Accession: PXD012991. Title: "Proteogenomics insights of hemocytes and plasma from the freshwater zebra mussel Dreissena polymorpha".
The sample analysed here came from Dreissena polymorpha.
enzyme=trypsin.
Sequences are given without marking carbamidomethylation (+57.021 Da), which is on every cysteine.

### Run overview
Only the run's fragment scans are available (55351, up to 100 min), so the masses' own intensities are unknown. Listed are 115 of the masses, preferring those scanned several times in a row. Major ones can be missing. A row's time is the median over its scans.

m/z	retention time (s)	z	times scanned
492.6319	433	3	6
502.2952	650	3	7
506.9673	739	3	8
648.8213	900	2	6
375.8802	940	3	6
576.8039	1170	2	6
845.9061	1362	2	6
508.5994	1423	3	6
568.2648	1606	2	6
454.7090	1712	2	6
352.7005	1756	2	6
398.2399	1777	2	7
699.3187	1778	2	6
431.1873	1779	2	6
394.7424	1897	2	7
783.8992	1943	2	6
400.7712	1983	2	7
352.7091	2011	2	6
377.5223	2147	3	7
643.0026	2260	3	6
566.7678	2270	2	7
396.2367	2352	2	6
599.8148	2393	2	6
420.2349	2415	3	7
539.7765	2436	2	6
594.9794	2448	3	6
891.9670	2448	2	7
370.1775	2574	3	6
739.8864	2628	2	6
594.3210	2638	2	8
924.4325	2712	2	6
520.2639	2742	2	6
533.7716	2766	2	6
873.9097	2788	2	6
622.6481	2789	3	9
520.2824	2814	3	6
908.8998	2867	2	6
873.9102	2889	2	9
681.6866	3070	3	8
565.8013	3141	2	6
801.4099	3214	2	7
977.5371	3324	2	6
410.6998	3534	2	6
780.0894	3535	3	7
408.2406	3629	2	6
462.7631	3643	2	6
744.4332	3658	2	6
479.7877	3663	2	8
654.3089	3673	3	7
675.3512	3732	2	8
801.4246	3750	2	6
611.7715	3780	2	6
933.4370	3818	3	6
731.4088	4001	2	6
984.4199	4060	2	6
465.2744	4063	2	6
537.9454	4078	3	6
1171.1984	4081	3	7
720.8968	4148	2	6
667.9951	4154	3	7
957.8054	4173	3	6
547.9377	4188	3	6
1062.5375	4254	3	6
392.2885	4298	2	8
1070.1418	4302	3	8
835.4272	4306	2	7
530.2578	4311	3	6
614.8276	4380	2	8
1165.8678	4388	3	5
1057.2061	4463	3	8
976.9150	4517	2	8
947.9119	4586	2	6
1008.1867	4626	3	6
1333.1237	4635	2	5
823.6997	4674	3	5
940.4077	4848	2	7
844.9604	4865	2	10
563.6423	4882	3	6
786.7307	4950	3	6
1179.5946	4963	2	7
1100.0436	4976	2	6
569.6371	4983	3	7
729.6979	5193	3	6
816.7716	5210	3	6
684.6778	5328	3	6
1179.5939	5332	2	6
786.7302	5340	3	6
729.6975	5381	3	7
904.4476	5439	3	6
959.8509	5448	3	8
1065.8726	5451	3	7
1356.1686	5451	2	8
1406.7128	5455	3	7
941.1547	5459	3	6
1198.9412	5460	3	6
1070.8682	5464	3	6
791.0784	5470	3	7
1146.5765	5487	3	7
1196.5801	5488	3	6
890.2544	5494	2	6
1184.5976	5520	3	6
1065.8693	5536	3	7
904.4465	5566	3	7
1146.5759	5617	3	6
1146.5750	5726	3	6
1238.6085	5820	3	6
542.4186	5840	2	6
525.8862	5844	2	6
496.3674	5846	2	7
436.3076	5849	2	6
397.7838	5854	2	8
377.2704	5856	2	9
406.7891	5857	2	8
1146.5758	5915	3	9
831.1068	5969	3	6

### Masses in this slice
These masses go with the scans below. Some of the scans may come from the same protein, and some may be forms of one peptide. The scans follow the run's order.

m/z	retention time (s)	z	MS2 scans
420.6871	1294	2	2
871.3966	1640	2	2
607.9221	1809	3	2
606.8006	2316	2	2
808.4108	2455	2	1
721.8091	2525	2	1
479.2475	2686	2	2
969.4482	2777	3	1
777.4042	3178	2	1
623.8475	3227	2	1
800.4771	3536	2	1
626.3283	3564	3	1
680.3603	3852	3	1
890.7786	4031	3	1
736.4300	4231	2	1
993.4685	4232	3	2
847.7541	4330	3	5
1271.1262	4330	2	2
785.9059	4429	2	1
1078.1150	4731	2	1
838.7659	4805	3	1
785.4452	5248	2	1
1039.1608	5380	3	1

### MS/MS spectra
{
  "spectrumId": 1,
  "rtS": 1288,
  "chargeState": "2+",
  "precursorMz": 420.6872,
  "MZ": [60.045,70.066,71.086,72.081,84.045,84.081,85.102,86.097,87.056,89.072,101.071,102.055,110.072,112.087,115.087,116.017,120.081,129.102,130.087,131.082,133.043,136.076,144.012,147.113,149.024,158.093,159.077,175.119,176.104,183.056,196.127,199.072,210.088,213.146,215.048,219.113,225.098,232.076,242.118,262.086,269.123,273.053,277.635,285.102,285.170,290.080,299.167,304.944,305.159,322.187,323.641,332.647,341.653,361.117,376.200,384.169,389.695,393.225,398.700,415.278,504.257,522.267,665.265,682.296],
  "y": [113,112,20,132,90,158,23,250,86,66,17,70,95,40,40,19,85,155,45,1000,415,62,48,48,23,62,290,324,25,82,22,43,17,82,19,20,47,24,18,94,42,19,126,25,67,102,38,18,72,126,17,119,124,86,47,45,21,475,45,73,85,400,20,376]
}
Best match: SACEAFR
Assignment confidence: 0.99
Source protein: Thaumatin-like protein (DPMN_098697, A0A9D4LCL7)
Explained peaks:
y1: 175.119
y2: 322.187
y3: 393.225
y4: 522.267
y5: 682.296
y5 2+: 341.653
b2: 159.077
y1-NH3: 158.093
y2-NH3: 305.159
y3-NH3: 376.200
y4-H2O: 504.257
y5-NH3: 665.265
y5-H2O 2+: 332.647
a1: 60.045
a2: 131.082
int AF: 219.113
int AC: 232.076
int CE-CO: 262.086
int CE: 290.080
int ACE: 361.117
imm. E-H2O: 84.045
imm. E: 102.055
imm. R-NH3: 112.087
imm. F: 120.081
imm. C(cam): 133.043

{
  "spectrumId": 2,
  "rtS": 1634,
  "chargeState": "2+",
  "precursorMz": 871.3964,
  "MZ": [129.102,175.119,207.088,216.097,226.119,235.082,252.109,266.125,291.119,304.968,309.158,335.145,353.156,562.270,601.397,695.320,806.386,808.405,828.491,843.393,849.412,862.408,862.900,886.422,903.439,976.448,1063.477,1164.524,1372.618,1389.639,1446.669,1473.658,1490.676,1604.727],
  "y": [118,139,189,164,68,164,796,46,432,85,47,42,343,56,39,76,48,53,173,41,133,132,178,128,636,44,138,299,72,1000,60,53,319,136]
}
Best match: HNTPQTCPPFHYSR
Assignment confidence: 0.99
Source protein: Thaumatin-like protein (DPMN_098697, A0A9D4LCL7)
Explained peaks:
y1: 175.119
y4: 562.270
y6: 806.386
y7: 903.439
y8: 1063.477
y9: 1164.524
y11: 1389.639
y11 2+: 695.320
y12: 1490.676
y13: 1604.727
b2: 252.109
b3: 353.156
y7-NH3: 886.422
y11-NH3: 1372.618
y12-NH3: 1473.658
b2-NH3: 235.082
b3-H2O: 335.145
int NT: 216.097
int PQ: 226.119

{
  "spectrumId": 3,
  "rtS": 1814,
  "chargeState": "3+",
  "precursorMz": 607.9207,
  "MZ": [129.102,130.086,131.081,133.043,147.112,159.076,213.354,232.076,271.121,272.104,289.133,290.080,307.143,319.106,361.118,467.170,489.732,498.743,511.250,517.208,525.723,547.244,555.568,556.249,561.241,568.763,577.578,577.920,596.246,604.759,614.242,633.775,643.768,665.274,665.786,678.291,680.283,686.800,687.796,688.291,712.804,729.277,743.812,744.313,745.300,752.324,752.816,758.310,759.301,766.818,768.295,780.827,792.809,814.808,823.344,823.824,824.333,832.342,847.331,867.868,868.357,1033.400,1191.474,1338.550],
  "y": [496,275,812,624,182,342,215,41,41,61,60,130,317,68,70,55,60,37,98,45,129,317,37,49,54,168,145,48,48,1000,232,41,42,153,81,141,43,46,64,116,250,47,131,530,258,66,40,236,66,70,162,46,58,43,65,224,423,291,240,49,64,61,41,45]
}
Best match: SACEAFRRDDFCCK
Assignment confidence: 0.99
Source protein: Thaumatin-like protein (DPMN_098697, A0A9D4LCL7)
Explained peaks:
y1: 147.112
y2: 307.143
y3: 467.170
y4: 614.242
y10 2+: 687.796
y11 2+: 752.324
y12 2+: 832.342
y13 2+: 867.868
b2: 159.076
b3: 319.106
b8 2+: 489.732
b9 2+: 547.244
b10 2+: 604.759
b11 2+: 678.291
b12 2+: 758.310
y1-H2O: 129.102
y1-NH3: 130.086
y2-H2O: 289.133
y9-NH3 2+: 643.768
y11-NH3 2+: 743.812
y12-H2O 2+: 823.344
y12-NH3 2+: 823.824
b10-NH3: 1191.474
b10-NH3 2+: 596.246
b11-NH3: 1338.550
a2: 131.081
int AC: 232.076
int CE: 290.080
int ACE: 361.118
imm. C(cam): 133.043
y12-NH3 2+ isotope: 824.333

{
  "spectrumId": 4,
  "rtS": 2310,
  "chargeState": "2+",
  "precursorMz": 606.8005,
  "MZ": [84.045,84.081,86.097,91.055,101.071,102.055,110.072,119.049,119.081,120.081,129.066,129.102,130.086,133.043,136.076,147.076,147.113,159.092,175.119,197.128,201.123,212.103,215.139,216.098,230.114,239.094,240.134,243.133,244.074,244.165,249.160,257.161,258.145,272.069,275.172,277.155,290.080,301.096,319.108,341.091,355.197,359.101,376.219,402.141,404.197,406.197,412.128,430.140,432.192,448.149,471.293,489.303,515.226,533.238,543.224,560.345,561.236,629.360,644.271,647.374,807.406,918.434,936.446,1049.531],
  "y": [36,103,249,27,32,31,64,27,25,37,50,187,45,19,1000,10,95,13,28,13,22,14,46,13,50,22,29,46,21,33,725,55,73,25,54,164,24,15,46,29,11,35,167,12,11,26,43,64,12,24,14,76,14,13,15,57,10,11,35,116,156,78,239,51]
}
Best match: YLECSALTQK
Assignment confidence: 0.99
Source protein: Ras-related C3 botulinum toxin substrate 1 (DPMN_035436, A0A9D4MBW9)
Explained peaks:
y1: 147.113
y2: 275.172
y3: 376.219
y4: 489.303
y5: 560.345
y6: 647.374
y7: 807.406
y8: 936.446
y9: 1049.531
b2: 277.155
b3: 406.197
y1-H2O: 129.102
y1-NH3: 130.086
y2-H2O: 257.161
y2-NH3: 258.145
y4-H2O: 471.293
y6-H2O: 629.360
y8-H2O: 918.434
a2: 249.160
int LT-H2O: 197.128
int TQ-H2O: 212.103
int LT: 215.139
int TQ: 230.114
int LE: 243.133
int EC-H2O: 272.069
int EC: 290.080
int CSA-H2O: 301.096
int CSA: 319.108
int CSAL: 432.192
int ECSA: 448.149
imm. E-H2O: 84.045
imm. K-NH3: 84.081
imm. L/I: 86.097
imm. Q: 101.071
imm. E: 102.055
imm. C(cam): 133.043
imm. Y: 136.076

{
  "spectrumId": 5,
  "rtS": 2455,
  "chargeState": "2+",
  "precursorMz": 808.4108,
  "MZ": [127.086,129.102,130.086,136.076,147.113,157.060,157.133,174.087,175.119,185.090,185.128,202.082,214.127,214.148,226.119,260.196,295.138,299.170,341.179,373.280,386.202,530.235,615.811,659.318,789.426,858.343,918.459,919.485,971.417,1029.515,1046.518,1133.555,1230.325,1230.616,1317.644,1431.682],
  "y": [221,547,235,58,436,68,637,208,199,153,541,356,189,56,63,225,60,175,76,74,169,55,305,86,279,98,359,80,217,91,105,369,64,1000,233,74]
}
Best match: ALNSPSQECQQIIK
Assignment confidence: 0.99
Source protein: AP-2 complex subunit alpha (DPMN_008037, A0A9D4MXL7)
Explained peaks:
y1: 147.113
y2: 260.196
y3: 373.280
y6: 789.426
y7: 918.459
y8: 1046.518
y9: 1133.555
y10: 1230.616
y10 2+: 615.811
y11: 1317.644
y11 2+: 659.318
y12: 1431.682
b2: 185.128
b3: 299.170
b4: 386.202
y1-H2O: 129.102
y1-NH3: 130.086
y8-NH3: 1029.515
a2: 157.133
int NS-CO: 174.087
int SP: 185.090
int NS: 202.082
int CQQI: 530.235

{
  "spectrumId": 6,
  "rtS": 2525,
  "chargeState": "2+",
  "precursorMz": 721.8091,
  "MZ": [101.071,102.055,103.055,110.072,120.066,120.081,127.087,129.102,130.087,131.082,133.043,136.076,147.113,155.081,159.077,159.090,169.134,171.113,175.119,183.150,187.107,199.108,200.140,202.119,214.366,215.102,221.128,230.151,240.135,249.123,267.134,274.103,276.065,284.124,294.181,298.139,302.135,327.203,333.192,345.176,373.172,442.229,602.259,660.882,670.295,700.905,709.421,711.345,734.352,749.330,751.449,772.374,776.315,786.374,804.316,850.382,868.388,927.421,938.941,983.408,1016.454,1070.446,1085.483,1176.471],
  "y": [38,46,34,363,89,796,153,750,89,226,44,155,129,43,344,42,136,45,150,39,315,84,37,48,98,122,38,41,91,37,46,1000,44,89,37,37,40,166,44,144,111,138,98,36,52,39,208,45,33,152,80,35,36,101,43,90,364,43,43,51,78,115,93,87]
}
Best match: SADVSDPTKDCFT
Assignment confidence: 0.99
Source protein: Uncharacterized protein (DPMN_024902, A0A9D4LQM6)
Explained peaks:
y1: 120.066
y2: 267.134
y7: 868.388
y8: 983.408
y9: 1070.446
b2: 159.077
b3: 274.103
b4: 373.172
b10: 1016.454
y1-H2O: 102.055
y2-H2O: 249.123
y7-H2O: 850.382
a2: 131.082
a4: 345.176
int PT-CO: 171.113
int VS: 187.107
int PT: 199.108
int DV: 215.102
int TK: 230.151
int DC: 276.065
int DVS-H2O: 284.124
int DVS: 302.135
int PTK: 327.203
int DPTK: 442.229
int PTKDC: 602.259
int PTKDCF: 749.330
imm. F: 120.081
imm. C(cam): 133.043

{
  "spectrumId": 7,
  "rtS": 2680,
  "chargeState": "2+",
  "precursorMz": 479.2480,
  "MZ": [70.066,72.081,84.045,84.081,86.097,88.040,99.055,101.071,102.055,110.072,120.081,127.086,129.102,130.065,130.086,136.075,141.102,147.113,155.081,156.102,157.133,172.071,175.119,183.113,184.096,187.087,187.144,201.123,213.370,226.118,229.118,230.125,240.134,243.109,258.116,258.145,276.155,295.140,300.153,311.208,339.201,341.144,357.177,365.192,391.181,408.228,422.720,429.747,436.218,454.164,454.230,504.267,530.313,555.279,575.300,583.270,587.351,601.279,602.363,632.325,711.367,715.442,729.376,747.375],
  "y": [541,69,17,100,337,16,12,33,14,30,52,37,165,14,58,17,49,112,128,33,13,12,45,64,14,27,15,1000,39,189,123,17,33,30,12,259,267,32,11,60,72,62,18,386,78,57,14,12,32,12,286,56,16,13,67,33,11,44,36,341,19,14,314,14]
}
Best match: DLPGALDEK
Assignment confidence: 0.99
Source protein: Uncharacterized protein (DPMN_118096, A0A9D4GGW1)
Explained peaks:
y1: 147.113
y2: 276.155
y3: 391.181
y4: 504.267
y5: 575.300
y6: 632.325
y7: 729.376
y7 2+: 365.192
b2: 229.118
b5: 454.230
y1-H2O: 129.102
y1-NH3: 130.086
y2-H2O: 258.145
y7-H2O: 711.367
b5-H2O: 436.218
a1: 88.040
a2: 201.123
int PG-CO: 127.086
int PG: 155.081
int PGA: 226.118
int ALD: 300.153
int LPGA: 339.201
int GALD: 357.177
int PGALDE: 583.270
imm. P: 70.066
imm. E-H2O: 84.045
imm. K-NH3: 84.081
imm. L/I: 86.097
imm. E: 102.055

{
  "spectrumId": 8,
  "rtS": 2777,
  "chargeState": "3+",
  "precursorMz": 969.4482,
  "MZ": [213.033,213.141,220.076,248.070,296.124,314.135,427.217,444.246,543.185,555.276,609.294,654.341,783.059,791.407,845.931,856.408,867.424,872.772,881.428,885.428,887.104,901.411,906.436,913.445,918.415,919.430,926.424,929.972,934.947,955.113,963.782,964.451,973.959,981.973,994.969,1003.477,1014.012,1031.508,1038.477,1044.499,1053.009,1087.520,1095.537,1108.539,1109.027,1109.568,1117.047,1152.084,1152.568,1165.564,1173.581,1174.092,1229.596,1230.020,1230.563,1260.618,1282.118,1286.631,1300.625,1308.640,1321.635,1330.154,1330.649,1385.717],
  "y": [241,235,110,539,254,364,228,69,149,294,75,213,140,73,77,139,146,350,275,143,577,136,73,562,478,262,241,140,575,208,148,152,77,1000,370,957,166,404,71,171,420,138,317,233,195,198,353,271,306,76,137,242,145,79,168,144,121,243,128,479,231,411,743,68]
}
Best match: SCPSELQVHGTGGVVACK(carb)SACEAFRR
Assignment confidence: 0.35
Source protein: Thaumatin-like protein (DPMN_098697, A0A9D4LCL7), if the peptide is right
Explained peaks:
y16 2+: 906.436
y17 2+: 934.947
y18 2+: 1003.477
y19 2+: 1053.009
y20 2+: 1117.047
y21 2+: 1173.581
y24 2+: 1330.154
y24 3+: 887.104
b2: 248.070
b8: 901.411
b9: 1038.477
y18-NH3 2+: 994.969
y19-NH3 2+: 1044.499
y22-NH3 2+: 1229.596
y24-NH3 2+: 1321.635
b5-H2O: 543.185
a2: 220.076
p-NH3 3+: 963.782
int PSE-H2O: 296.124
int PSE: 314.135
int PSEL: 427.217
int PSELQ: 555.276
int PSELQV: 654.341
y21 2+ isotope: 1174.092
y24 2+ isotope: 1330.649

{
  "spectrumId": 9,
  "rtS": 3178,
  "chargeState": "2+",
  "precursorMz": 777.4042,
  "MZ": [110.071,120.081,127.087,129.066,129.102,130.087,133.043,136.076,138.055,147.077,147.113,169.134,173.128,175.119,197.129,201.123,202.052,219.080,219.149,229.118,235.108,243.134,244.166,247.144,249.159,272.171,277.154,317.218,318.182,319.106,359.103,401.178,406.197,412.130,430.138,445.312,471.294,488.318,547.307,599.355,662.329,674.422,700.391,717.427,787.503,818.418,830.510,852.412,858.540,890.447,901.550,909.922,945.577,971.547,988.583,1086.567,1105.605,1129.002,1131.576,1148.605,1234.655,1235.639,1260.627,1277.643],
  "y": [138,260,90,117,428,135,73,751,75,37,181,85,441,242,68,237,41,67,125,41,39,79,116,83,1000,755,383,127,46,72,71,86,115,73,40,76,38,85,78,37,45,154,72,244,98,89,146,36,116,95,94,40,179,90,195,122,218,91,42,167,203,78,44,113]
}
Against scan 4, this peptide measures about 341.21 Da heavier. Recurring here: scan 4's b2, b3 and y1. Shifted by that mass: scan 4's y3 to 717.427 (y6 here), y4 to 830.510 (y7 here), y5 to 901.550 (y8 here), y6 to 988.583 (y9 here), y7 to 1148.605 (y10 here).
Best match: YLECSALTQK(carb)GLK
Assignment confidence: 0.90
Source protein: Ras-related C3 botulinum toxin substrate 1 (DPMN_035436, A0A9D4MBW9)
Explained peaks:
y1: 147.113
y3: 317.218
y4: 488.318
y6: 717.427
y7: 830.510
y8: 901.550
y9: 988.583
y10: 1148.605
y11: 1277.643
b2: 277.154
b3: 406.197
y1-H2O: 129.102
y1-NH3: 130.087
y4-NH3: 471.294
y5-NH3: 599.355
y6-NH3: 700.391
y9-NH3: 971.547
y10-NH3: 1131.576
y11-NH3: 1260.627
a2: 249.159
int LE: 243.134
int CSA: 319.106
imm. C(cam): 133.043
imm. Y: 136.076

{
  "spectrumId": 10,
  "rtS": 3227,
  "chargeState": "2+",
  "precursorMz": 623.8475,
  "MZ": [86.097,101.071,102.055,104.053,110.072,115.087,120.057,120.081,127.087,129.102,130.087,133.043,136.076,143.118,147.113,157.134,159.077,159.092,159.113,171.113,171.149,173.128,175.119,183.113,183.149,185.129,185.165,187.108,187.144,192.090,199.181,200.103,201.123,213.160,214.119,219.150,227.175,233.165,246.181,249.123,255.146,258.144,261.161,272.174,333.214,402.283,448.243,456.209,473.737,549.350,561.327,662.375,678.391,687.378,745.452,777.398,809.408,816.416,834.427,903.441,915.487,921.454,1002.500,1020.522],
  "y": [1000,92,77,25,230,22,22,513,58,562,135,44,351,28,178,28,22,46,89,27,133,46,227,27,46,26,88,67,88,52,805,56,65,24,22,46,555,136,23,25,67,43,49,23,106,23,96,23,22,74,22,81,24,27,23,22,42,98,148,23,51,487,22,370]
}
Best match: LLVSGDTIDSVK
Assignment confidence: 0.99
Source protein: AP-2 complex subunit alpha (DPMN_008037, A0A9D4MXL7)
Explained peaks:
y1: 147.113
y2: 246.181
y3: 333.214
y4: 448.243
y5: 561.327
y6: 662.375
y7: 777.398
y8: 834.427
y9: 921.454
y10: 1020.522
b2: 227.175
y1-H2O: 129.102
y1-NH3: 130.087
y8-H2O: 816.416
y9-H2O: 903.441
y10-H2O: 1002.500
a2: 199.181
int VS-CO: 159.113
int LV-CO: 185.165
int VS: 187.108
int LV: 213.160
imm. L/I: 86.097

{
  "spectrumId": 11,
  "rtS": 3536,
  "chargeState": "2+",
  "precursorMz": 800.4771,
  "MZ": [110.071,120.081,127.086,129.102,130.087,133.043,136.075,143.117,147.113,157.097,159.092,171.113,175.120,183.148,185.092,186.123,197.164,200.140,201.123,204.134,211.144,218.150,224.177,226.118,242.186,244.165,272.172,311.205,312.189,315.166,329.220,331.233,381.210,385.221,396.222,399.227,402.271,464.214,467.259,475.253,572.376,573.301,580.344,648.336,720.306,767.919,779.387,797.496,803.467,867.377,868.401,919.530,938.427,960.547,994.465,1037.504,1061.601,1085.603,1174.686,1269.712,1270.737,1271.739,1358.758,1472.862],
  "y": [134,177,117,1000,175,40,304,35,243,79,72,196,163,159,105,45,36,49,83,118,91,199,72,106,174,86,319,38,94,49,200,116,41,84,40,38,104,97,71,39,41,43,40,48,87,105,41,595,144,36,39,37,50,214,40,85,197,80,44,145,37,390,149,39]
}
Best match: KLSPLTYPQGLALAK
Assignment confidence: 0.99
Source protein: a variant or close relative of Ras-related C3 botulinum toxin substrate 1 (DPMN_035436, A0A9D4MBW9)
Explained peaks:
y1: 147.113
y2: 218.150
y3: 331.233
y4: 402.271
y6: 572.376
y8: 797.496
y9: 960.547
y10: 1061.601
y11: 1174.686
y12: 1271.739
y13: 1358.758
b2: 242.186
b3: 329.220
b7: 803.467
b10: 1085.603
b12: 1269.712
y1-H2O: 129.102
y1-NH3: 130.087
y2-H2O: 200.140
y2-NH3: 201.123
b2-H2O: 224.177
b3-H2O: 311.205
b3-NH3: 312.189
int GL-CO: 143.117
int SP-CO: 157.097
int GL: 171.113
int PL-CO: 183.148
int SP: 185.092
int PL: 211.144
int PQ: 226.118
int PQGL: 396.222
int SPLT: 399.227
int PQGLA: 467.259
int PLTY: 475.253
int PQGLAL: 580.344
imm. Y: 136.075

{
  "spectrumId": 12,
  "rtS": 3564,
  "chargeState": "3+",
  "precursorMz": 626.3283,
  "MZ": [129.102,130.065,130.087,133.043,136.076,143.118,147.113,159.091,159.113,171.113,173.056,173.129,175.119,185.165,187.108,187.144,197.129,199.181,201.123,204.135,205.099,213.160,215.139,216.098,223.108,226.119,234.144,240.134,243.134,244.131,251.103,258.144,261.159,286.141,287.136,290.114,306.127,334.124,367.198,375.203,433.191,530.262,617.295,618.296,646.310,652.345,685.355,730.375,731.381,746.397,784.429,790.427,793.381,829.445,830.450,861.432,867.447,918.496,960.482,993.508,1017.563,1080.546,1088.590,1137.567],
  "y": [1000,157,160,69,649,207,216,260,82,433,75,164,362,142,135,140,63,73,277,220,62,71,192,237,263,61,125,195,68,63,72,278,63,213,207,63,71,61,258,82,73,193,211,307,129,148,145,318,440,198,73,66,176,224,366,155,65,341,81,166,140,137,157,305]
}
Best match: DGLTSVSQAVGADVKDVKS with an M+1 precursor
Assignment confidence: 0.90
Source protein: Dihydroorotate dehydrogenase (quinone), mitochondrial (DPMN_173879, A0A9D4E2E8)
Explained peaks:
y2: 234.144
y7: 790.427
y9: 918.496
y10: 1017.563
y11: 1088.590
y13 2+: 652.345
b2: 173.056
b3: 286.141
a3: 258.144

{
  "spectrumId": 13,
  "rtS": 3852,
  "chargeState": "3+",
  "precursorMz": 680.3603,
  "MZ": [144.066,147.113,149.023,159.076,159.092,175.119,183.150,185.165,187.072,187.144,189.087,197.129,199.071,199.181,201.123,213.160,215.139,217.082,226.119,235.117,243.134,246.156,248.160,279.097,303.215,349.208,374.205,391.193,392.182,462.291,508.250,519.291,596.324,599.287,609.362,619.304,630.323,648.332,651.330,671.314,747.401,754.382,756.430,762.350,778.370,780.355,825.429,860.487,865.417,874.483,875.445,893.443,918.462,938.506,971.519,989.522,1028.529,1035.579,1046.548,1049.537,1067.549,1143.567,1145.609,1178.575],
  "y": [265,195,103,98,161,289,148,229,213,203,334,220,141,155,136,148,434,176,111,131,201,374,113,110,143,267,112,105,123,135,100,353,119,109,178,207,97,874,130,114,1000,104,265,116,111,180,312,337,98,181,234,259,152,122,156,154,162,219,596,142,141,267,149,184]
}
Best match: no reliable match

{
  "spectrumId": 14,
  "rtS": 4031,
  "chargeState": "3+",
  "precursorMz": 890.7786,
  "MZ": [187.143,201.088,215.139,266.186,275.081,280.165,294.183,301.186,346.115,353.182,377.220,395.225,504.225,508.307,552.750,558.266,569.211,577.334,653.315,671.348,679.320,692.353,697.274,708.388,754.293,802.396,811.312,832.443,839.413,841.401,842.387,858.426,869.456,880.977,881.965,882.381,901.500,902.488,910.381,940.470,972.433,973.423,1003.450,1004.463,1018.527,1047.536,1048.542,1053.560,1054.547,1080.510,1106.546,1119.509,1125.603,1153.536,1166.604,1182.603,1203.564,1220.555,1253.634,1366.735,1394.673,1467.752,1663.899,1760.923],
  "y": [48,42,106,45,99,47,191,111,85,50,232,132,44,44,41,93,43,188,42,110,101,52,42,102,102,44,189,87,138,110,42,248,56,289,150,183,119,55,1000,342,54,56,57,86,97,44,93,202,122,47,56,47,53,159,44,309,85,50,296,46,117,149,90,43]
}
Best match: GVHCN(deam)GAGGVPPVTLAEITFDAGSSKK
Assignment confidence: 0.95
Source protein: Thaumatin-like protein (DPMN_098697, A0A9D4LCL7)
Explained peaks:
y6: 577.334
y7: 692.353
y8: 839.413
y9: 940.470
y10: 1053.560
y11: 1182.603
y12: 1253.634
y13: 1366.735
y14: 1467.752
y16: 1663.899
y16 2+: 832.443
y17: 1760.923
y17 2+: 880.977
b5: 569.211
b7: 697.274
b8: 754.293
b9: 811.312
b10: 910.381
b11 2+: 504.225
b12 2+: 552.750
b13: 1203.564
y6-H2O 2+: 280.165
a10: 882.381
int TL-CO: 187.143
int AE: 201.088
int TL: 215.139
int VPP: 294.183
int PPVT: 395.225

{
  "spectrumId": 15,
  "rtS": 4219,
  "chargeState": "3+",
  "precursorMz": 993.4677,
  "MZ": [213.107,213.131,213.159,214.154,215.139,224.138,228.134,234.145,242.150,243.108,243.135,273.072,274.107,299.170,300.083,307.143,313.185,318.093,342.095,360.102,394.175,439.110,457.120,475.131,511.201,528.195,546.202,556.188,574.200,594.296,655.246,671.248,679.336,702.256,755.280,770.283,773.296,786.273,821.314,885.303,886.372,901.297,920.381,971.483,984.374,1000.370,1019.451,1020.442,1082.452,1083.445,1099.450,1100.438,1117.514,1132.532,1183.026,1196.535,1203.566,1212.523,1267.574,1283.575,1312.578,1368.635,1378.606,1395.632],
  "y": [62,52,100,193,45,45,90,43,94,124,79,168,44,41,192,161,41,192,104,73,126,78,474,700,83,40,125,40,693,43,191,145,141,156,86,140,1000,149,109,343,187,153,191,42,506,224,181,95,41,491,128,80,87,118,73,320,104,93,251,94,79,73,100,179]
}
Best match: QLIEQMN(deam)LSSIQDREICCYSISCK with an M+2 precursor
Assignment confidence: 0.40
Other possibilities: QLIEQMNLSSIQDREICCYSISCK with an M+3 precursor (0.15)
A deamidated peptide is hard to tell from a heavier isotope of the unmodified one.
Source protein: Uncharacterized protein (DPMN_118096, A0A9D4GGW1), if the peptide is right
Explained peaks (first sequence):
y2: 307.143
y3: 394.175
y5: 594.296
y19 2+: 1183.026
b2: 242.150
b8: 971.483
b2-H2O: 224.138
b21-NH3 2+: 1283.575
a2: 214.154

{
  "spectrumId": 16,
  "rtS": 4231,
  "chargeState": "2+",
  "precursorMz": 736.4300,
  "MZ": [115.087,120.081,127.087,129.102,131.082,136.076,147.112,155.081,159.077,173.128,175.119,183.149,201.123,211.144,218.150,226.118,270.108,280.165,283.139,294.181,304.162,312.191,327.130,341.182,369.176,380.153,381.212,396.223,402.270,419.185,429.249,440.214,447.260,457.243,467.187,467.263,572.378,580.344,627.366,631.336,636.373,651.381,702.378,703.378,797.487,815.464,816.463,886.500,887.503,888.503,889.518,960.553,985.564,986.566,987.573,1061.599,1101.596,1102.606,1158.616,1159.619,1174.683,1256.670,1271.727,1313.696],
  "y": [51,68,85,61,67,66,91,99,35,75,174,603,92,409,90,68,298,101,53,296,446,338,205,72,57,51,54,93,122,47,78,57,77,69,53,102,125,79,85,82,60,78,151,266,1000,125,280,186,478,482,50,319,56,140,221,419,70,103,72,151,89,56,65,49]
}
Relative to scan 11, this peptide measures about 128.09 Da lighter. The peaks in common include scan 11's y2, y4, y6, y8, y9, y10, y11 and y12. Shifted by that mass: scan 11's b3 to 201.123 (b2 here).
Best match: LSPLTYPQGLALAK
Assignment confidence: 0.99
Source protein: a variant or close relative of Ras-related C3 botulinum toxin substrate 1 (DPMN_035436, A0A9D4MBW9)
Explained peaks:
y1: 147.112
y2: 218.150
y4: 402.270
y6: 572.378
y8: 797.487
y9: 960.553
y10: 1061.599
y11: 1174.683
y12: 1271.727
y12 2+: 636.373
b2: 201.123
y1-H2O: 129.102
y12-H2O 2+: 627.366
b3-H2O: 280.165
a2: 173.128
int PQG: 283.139
int PLT-H2O: 294.181
int PLT: 312.191
int PQGL: 396.223
int PQGLA: 467.263
int PQGLAL: 580.344
imm. Y: 136.076
Probably co-isolated: SAGPGDVAIALVDER/2 at m/z 735.38, with b2 159.077, y1 175.119, y2 304.162, y3 419.185, y5 631.336, y6 702.378, y7 815.464, y8 886.500, y9 985.564

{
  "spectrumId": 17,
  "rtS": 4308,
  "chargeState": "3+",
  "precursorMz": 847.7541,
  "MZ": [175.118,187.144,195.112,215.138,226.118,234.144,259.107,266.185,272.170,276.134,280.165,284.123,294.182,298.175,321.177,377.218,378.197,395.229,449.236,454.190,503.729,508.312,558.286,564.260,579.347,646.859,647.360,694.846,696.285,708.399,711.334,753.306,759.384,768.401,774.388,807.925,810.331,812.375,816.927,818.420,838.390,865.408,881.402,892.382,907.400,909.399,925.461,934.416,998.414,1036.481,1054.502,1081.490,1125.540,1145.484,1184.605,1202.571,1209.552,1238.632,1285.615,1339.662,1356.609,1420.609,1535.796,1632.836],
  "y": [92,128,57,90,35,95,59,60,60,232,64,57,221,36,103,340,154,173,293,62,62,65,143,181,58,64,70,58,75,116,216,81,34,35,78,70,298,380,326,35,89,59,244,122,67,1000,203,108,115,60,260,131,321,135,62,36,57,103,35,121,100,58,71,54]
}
Best match: GVHCNGAGGVPPVTLAEITFDAGSSK
Assignment confidence: 0.99
Source protein: Thaumatin-like protein (DPMN_098697, A0A9D4LCL7)
Explained peaks:
y2: 234.144
y3: 321.177
y4: 378.197
y5: 449.236
y6: 564.260
y7: 711.334
y8: 812.375
y9: 925.461
y10: 1054.502
y11: 1125.540
y12: 1238.632
y13: 1339.662
y15: 1535.796
y15 2+: 768.401
y16: 1632.836
y16 2+: 816.927
b4: 454.190
b7: 696.285
b8: 753.306
b9: 810.331
b10: 909.399
b11 2+: 503.729
b13: 1202.571
y10-H2O: 1036.481
y15-H2O 2+: 759.384
y16-H2O 2+: 807.925
b10-NH3: 892.382
b14-H2O: 1285.615
a10: 881.402
int TL-CO: 187.144
int PP: 195.112
int TL: 215.138
int PVT-H2O: 280.165
int VPP: 294.182
int PVT: 298.175
int PPVT: 395.229
int PPVTL: 508.312
int PPVTLA: 579.347

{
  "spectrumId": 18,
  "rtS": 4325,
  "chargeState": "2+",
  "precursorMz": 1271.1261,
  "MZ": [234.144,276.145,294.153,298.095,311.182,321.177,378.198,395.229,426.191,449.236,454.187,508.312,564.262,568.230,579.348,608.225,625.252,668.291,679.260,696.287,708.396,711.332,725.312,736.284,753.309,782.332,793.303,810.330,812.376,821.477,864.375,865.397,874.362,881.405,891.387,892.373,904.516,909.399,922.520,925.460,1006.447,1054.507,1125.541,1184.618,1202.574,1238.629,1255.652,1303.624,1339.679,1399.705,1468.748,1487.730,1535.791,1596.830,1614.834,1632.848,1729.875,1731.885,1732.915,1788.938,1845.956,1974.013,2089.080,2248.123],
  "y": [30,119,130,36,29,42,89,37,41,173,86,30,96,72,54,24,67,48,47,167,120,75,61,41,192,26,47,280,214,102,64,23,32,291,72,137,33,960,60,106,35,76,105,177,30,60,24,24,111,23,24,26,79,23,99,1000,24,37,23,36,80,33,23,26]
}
Same neutral mass as scan 17, at another charge and at about the same time. Shared peaks include scan 17's y8, y9, y10, y11, y12, y13, y15 and y16.
Best match: GVHCNGAGGVPPVTLAEITFDAGSSK
Assignment confidence: 0.99
Source protein: Thaumatin-like protein (DPMN_098697, A0A9D4LCL7)
Explained peaks:
y2: 234.144
y3: 321.177
y4: 378.198
y5: 449.236
y6: 564.262
y7: 711.332
y8: 812.376
y9: 925.460
y10: 1054.507
y11: 1125.541
y12: 1238.629
y13: 1339.679
y15: 1535.791
y16: 1632.848
y18: 1788.938
y19: 1845.956
y21: 1974.013
b3: 294.153
b4: 454.187
b5: 568.230
b6: 625.252
b7: 696.287
b8: 753.309
b9: 810.330
b10: 909.399
b11: 1006.447
b13: 1202.574
b14: 1303.624
b16: 1487.730
b18: 1729.875
y16-H2O: 1614.834
b3-H2O: 276.145
b6-NH3: 608.225
b7-NH3: 679.260
b8-NH3: 736.284
b9-NH3: 793.303
b10-H2O: 891.387
b10-NH3: 892.373
a4: 426.191
a7: 668.291
a8: 725.312
a9: 782.332
a10: 881.405
int HC: 298.095
int PPVT: 395.229
int PPVTL: 508.312
int PPVTLA: 579.348

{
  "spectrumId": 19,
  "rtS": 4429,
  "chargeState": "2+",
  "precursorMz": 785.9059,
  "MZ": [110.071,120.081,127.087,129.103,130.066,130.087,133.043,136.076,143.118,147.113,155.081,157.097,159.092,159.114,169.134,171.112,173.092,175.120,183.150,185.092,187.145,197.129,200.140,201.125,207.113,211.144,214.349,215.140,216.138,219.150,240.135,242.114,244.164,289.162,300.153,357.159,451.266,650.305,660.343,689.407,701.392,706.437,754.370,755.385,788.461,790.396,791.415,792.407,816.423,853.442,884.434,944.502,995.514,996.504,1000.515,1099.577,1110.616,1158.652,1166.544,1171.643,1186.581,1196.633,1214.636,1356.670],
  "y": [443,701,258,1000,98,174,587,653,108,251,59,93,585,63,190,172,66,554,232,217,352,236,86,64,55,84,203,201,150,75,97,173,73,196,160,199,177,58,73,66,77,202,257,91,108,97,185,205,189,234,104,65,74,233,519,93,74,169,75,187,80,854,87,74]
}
Best match: TLCPVFVSTDLYR
Assignment confidence: 0.90
Source protein: Uncharacterized protein (DPMN_127760, A0A9D4JZ33)
Explained peaks:
y1: 175.120
y3: 451.266
y6: 754.370
y7: 853.442
y8: 1000.515
y9: 1099.577
y10: 1196.633
y11: 1356.670
b2: 215.140
y5-NH3: 650.305
b2-H2O: 197.129
b3-H2O: 357.159
a2: 187.145
imm. F: 120.081
imm. C(cam): 133.043
imm. Y: 136.076

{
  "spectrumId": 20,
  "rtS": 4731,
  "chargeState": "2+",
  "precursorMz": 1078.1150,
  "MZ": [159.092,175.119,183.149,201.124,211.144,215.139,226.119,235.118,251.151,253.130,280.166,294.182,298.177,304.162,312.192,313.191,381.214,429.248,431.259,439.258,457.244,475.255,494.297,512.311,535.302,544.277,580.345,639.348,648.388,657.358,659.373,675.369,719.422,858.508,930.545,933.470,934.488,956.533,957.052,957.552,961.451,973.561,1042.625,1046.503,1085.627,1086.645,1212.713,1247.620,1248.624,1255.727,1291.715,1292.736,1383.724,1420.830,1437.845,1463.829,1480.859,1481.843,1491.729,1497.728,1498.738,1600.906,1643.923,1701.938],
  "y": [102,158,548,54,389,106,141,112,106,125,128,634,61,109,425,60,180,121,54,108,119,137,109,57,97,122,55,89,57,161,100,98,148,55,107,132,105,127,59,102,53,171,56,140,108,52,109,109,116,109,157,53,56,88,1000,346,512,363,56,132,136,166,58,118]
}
Best match: not identified

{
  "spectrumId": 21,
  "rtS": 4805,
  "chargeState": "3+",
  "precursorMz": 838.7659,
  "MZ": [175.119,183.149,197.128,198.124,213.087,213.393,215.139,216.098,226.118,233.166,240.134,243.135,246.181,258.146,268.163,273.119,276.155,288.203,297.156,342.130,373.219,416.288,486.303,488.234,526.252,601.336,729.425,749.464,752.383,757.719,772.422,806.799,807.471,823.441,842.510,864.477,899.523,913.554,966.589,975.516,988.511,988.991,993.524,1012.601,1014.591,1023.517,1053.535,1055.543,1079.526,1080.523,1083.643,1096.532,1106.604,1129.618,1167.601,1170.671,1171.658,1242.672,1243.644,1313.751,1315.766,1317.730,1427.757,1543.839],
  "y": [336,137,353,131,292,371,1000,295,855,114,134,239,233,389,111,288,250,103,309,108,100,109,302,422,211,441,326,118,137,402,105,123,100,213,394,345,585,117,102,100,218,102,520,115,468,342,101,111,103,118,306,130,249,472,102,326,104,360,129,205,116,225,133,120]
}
Best match: ELPQASDQTTEAIDTALKDLTPR with an M+1 precursor
Assignment confidence: 0.98
Source protein: Phosphatidate cytidylyltransferase (DPMN_035705, A0A9D4RN92)
Explained peaks:
y1: 175.119
y3: 373.219
y4: 486.303
y5: 601.336
y6: 729.425
y7: 842.510
y8: 913.554
y9: 1014.591
y10: 1129.618
y12: 1313.751
y14: 1543.839
y14 2+: 772.422
y19 2+: 1023.517
y21 3+: 757.719
b2: 243.135
a2: 215.139
int PQA: 297.156

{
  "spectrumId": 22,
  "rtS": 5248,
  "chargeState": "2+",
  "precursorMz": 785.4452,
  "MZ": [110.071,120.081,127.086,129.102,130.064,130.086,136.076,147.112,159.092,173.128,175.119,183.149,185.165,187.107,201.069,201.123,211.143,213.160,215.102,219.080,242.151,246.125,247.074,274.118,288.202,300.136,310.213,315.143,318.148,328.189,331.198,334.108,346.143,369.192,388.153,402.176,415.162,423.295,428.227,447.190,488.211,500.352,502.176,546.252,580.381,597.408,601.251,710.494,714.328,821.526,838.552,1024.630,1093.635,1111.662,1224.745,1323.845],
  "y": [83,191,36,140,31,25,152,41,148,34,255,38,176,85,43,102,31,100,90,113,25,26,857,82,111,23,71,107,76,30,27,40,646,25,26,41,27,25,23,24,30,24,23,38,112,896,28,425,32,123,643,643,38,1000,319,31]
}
Best match: MDVLSWQIPLVLR
Assignment confidence: 0.99
Source protein: Uncharacterized protein (DPMN_127760, A0A9D4JZ33)
Explained peaks:
y1: 175.119
y2: 288.202
y4: 500.352
y5: 597.408
y6: 710.494
y7: 838.552
y8: 1024.630
y9: 1111.662
y10: 1224.745
b2: 247.074
b3: 346.143
y5-NH3: 580.381
y7-NH3: 821.526
b6-H2O: 714.328
a2: 219.080
a3: 318.148
int LS-CO: 173.128
int IP-CO: 183.149
int VL-CO: 185.165
int DV-CO: 187.107
int LS: 201.123
int IP: 211.143
int VL: 213.160
int DV: 215.102
int QI: 242.151
int SW-CO: 246.125
int SW: 274.118
int PLV: 310.213
int WQ: 315.143
int DVL: 328.189
int SWQ: 402.176
int IPLV: 423.295
int WQI: 428.227
imm. W: 159.092

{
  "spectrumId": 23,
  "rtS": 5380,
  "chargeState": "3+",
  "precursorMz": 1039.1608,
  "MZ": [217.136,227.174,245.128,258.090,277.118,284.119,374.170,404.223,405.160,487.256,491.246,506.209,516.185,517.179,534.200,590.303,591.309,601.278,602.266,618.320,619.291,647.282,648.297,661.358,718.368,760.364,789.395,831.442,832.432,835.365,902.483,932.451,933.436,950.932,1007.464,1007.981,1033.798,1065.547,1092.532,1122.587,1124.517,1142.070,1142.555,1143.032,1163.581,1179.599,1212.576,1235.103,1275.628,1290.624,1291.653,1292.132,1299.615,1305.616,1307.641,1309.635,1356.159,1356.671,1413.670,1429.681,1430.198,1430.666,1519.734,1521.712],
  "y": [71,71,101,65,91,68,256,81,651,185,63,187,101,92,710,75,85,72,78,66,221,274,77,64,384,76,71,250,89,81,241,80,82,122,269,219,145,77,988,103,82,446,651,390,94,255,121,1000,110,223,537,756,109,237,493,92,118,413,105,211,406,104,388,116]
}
Best match: unassigned

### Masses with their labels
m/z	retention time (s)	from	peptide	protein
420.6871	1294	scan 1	SACEAFR	Thaumatin-like protein (A0A9D4LCL7)
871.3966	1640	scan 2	HNTPQTCPPFHYSR	Thaumatin-like protein (A0A9D4LCL7)
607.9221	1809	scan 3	SACEAFRRDDFCCK	Thaumatin-like protein (A0A9D4LCL7)
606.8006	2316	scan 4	YLECSALTQK	Ras-related C3 botulinum toxin substrate 1 (A0A9D4MBW9)
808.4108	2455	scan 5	ALNSPSQECQQIIK	AP-2 complex subunit alpha (A0A9D4MXL7)
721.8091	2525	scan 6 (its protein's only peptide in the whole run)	SADVSDPTKDCFT	Uncharacterized protein (A0A9D4LQM6) (rests on one peptide)
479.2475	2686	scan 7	DLPGALDEK	Uncharacterized protein (A0A9D4GGW1)
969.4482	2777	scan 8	SCPSELQVHGTGGVVACK(carb)SACEAFRR (only a guess)	Thaumatin-like protein (A0A9D4LCL7), if the peptide is right
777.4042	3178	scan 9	YLECSALTQK(carb)GLK	Ras-related C3 botulinum toxin substrate 1 (A0A9D4MBW9)
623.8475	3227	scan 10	LLVSGDTIDSVK	AP-2 complex subunit alpha (A0A9D4MXL7)
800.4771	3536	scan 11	KLSPLTYPQGLALAK	a variant or close relative of Ras-related C3 botulinum toxin substrate 1 (A0A9D4MBW9)
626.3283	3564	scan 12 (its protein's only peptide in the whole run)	DGLTSVSQAVGADVKDVKS with an M+1 precursor	Dihydroorotate dehydrogenase (quinone), mitochondrial (A0A9D4E2E8) (rests on one peptide)
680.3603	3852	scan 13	unknown	-
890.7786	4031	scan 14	GVHCN(deam)GAGGVPPVTLAEITFDAGSSKK	Thaumatin-like protein (A0A9D4LCL7)
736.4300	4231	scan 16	LSPLTYPQGLALAK	a variant or close relative of Ras-related C3 botulinum toxin substrate 1 (A0A9D4MBW9)
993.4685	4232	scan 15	QLIEQMN(deam)LSSIQDREICCYSISCK with an M+2 precursor (only a guess)	Uncharacterized protein (A0A9D4GGW1), if the peptide is right
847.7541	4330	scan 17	GVHCNGAGGVPPVTLAEITFDAGSSK	Thaumatin-like protein (A0A9D4LCL7)
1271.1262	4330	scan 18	GVHCNGAGGVPPVTLAEITFDAGSSK	Thaumatin-like protein (A0A9D4LCL7)
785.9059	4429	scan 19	TLCPVFVSTDLYR	Uncharacterized protein (A0A9D4JZ33)
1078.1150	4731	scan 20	unknown	-
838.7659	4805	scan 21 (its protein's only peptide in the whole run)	ELPQASDQTTEAIDTALKDLTPR with an M+1 precursor	Phosphatidate cytidylyltransferase (A0A9D4RN92) (rests on one peptide)
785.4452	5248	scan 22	MDVLSWQIPLVLR	Uncharacterized protein (A0A9D4JZ33)
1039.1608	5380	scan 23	unknown	-

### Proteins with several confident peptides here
- Scans 1, 2, 3, 14, 17 and 18: 5 peptides of Thaumatin-like protein (DPMN_098697, A0A9D4LCL7). These scans cover residues 82-108, 173-186 and 189-202 of its 241 residues. Scan 8 may belong here too.
- Scans 4, 9, 11 and 16: 4 peptides of Ras-related C3 botulinum toxin substrate 1 (DPMN_035436, A0A9D4MBW9) or of its close relatives.
- Scans 5 and 10: 2 peptides of AP-2 complex subunit alpha (DPMN_008037, A0A9D4MXL7). These scans cover residues 153-164 and 870-883 of its 903 residues.
- Scans 19 and 22: 2 peptides of Uncharacterized protein (DPMN_127760, A0A9D4JZ33). These scans cover residues 27-39 and 50-62 of its 748 residues.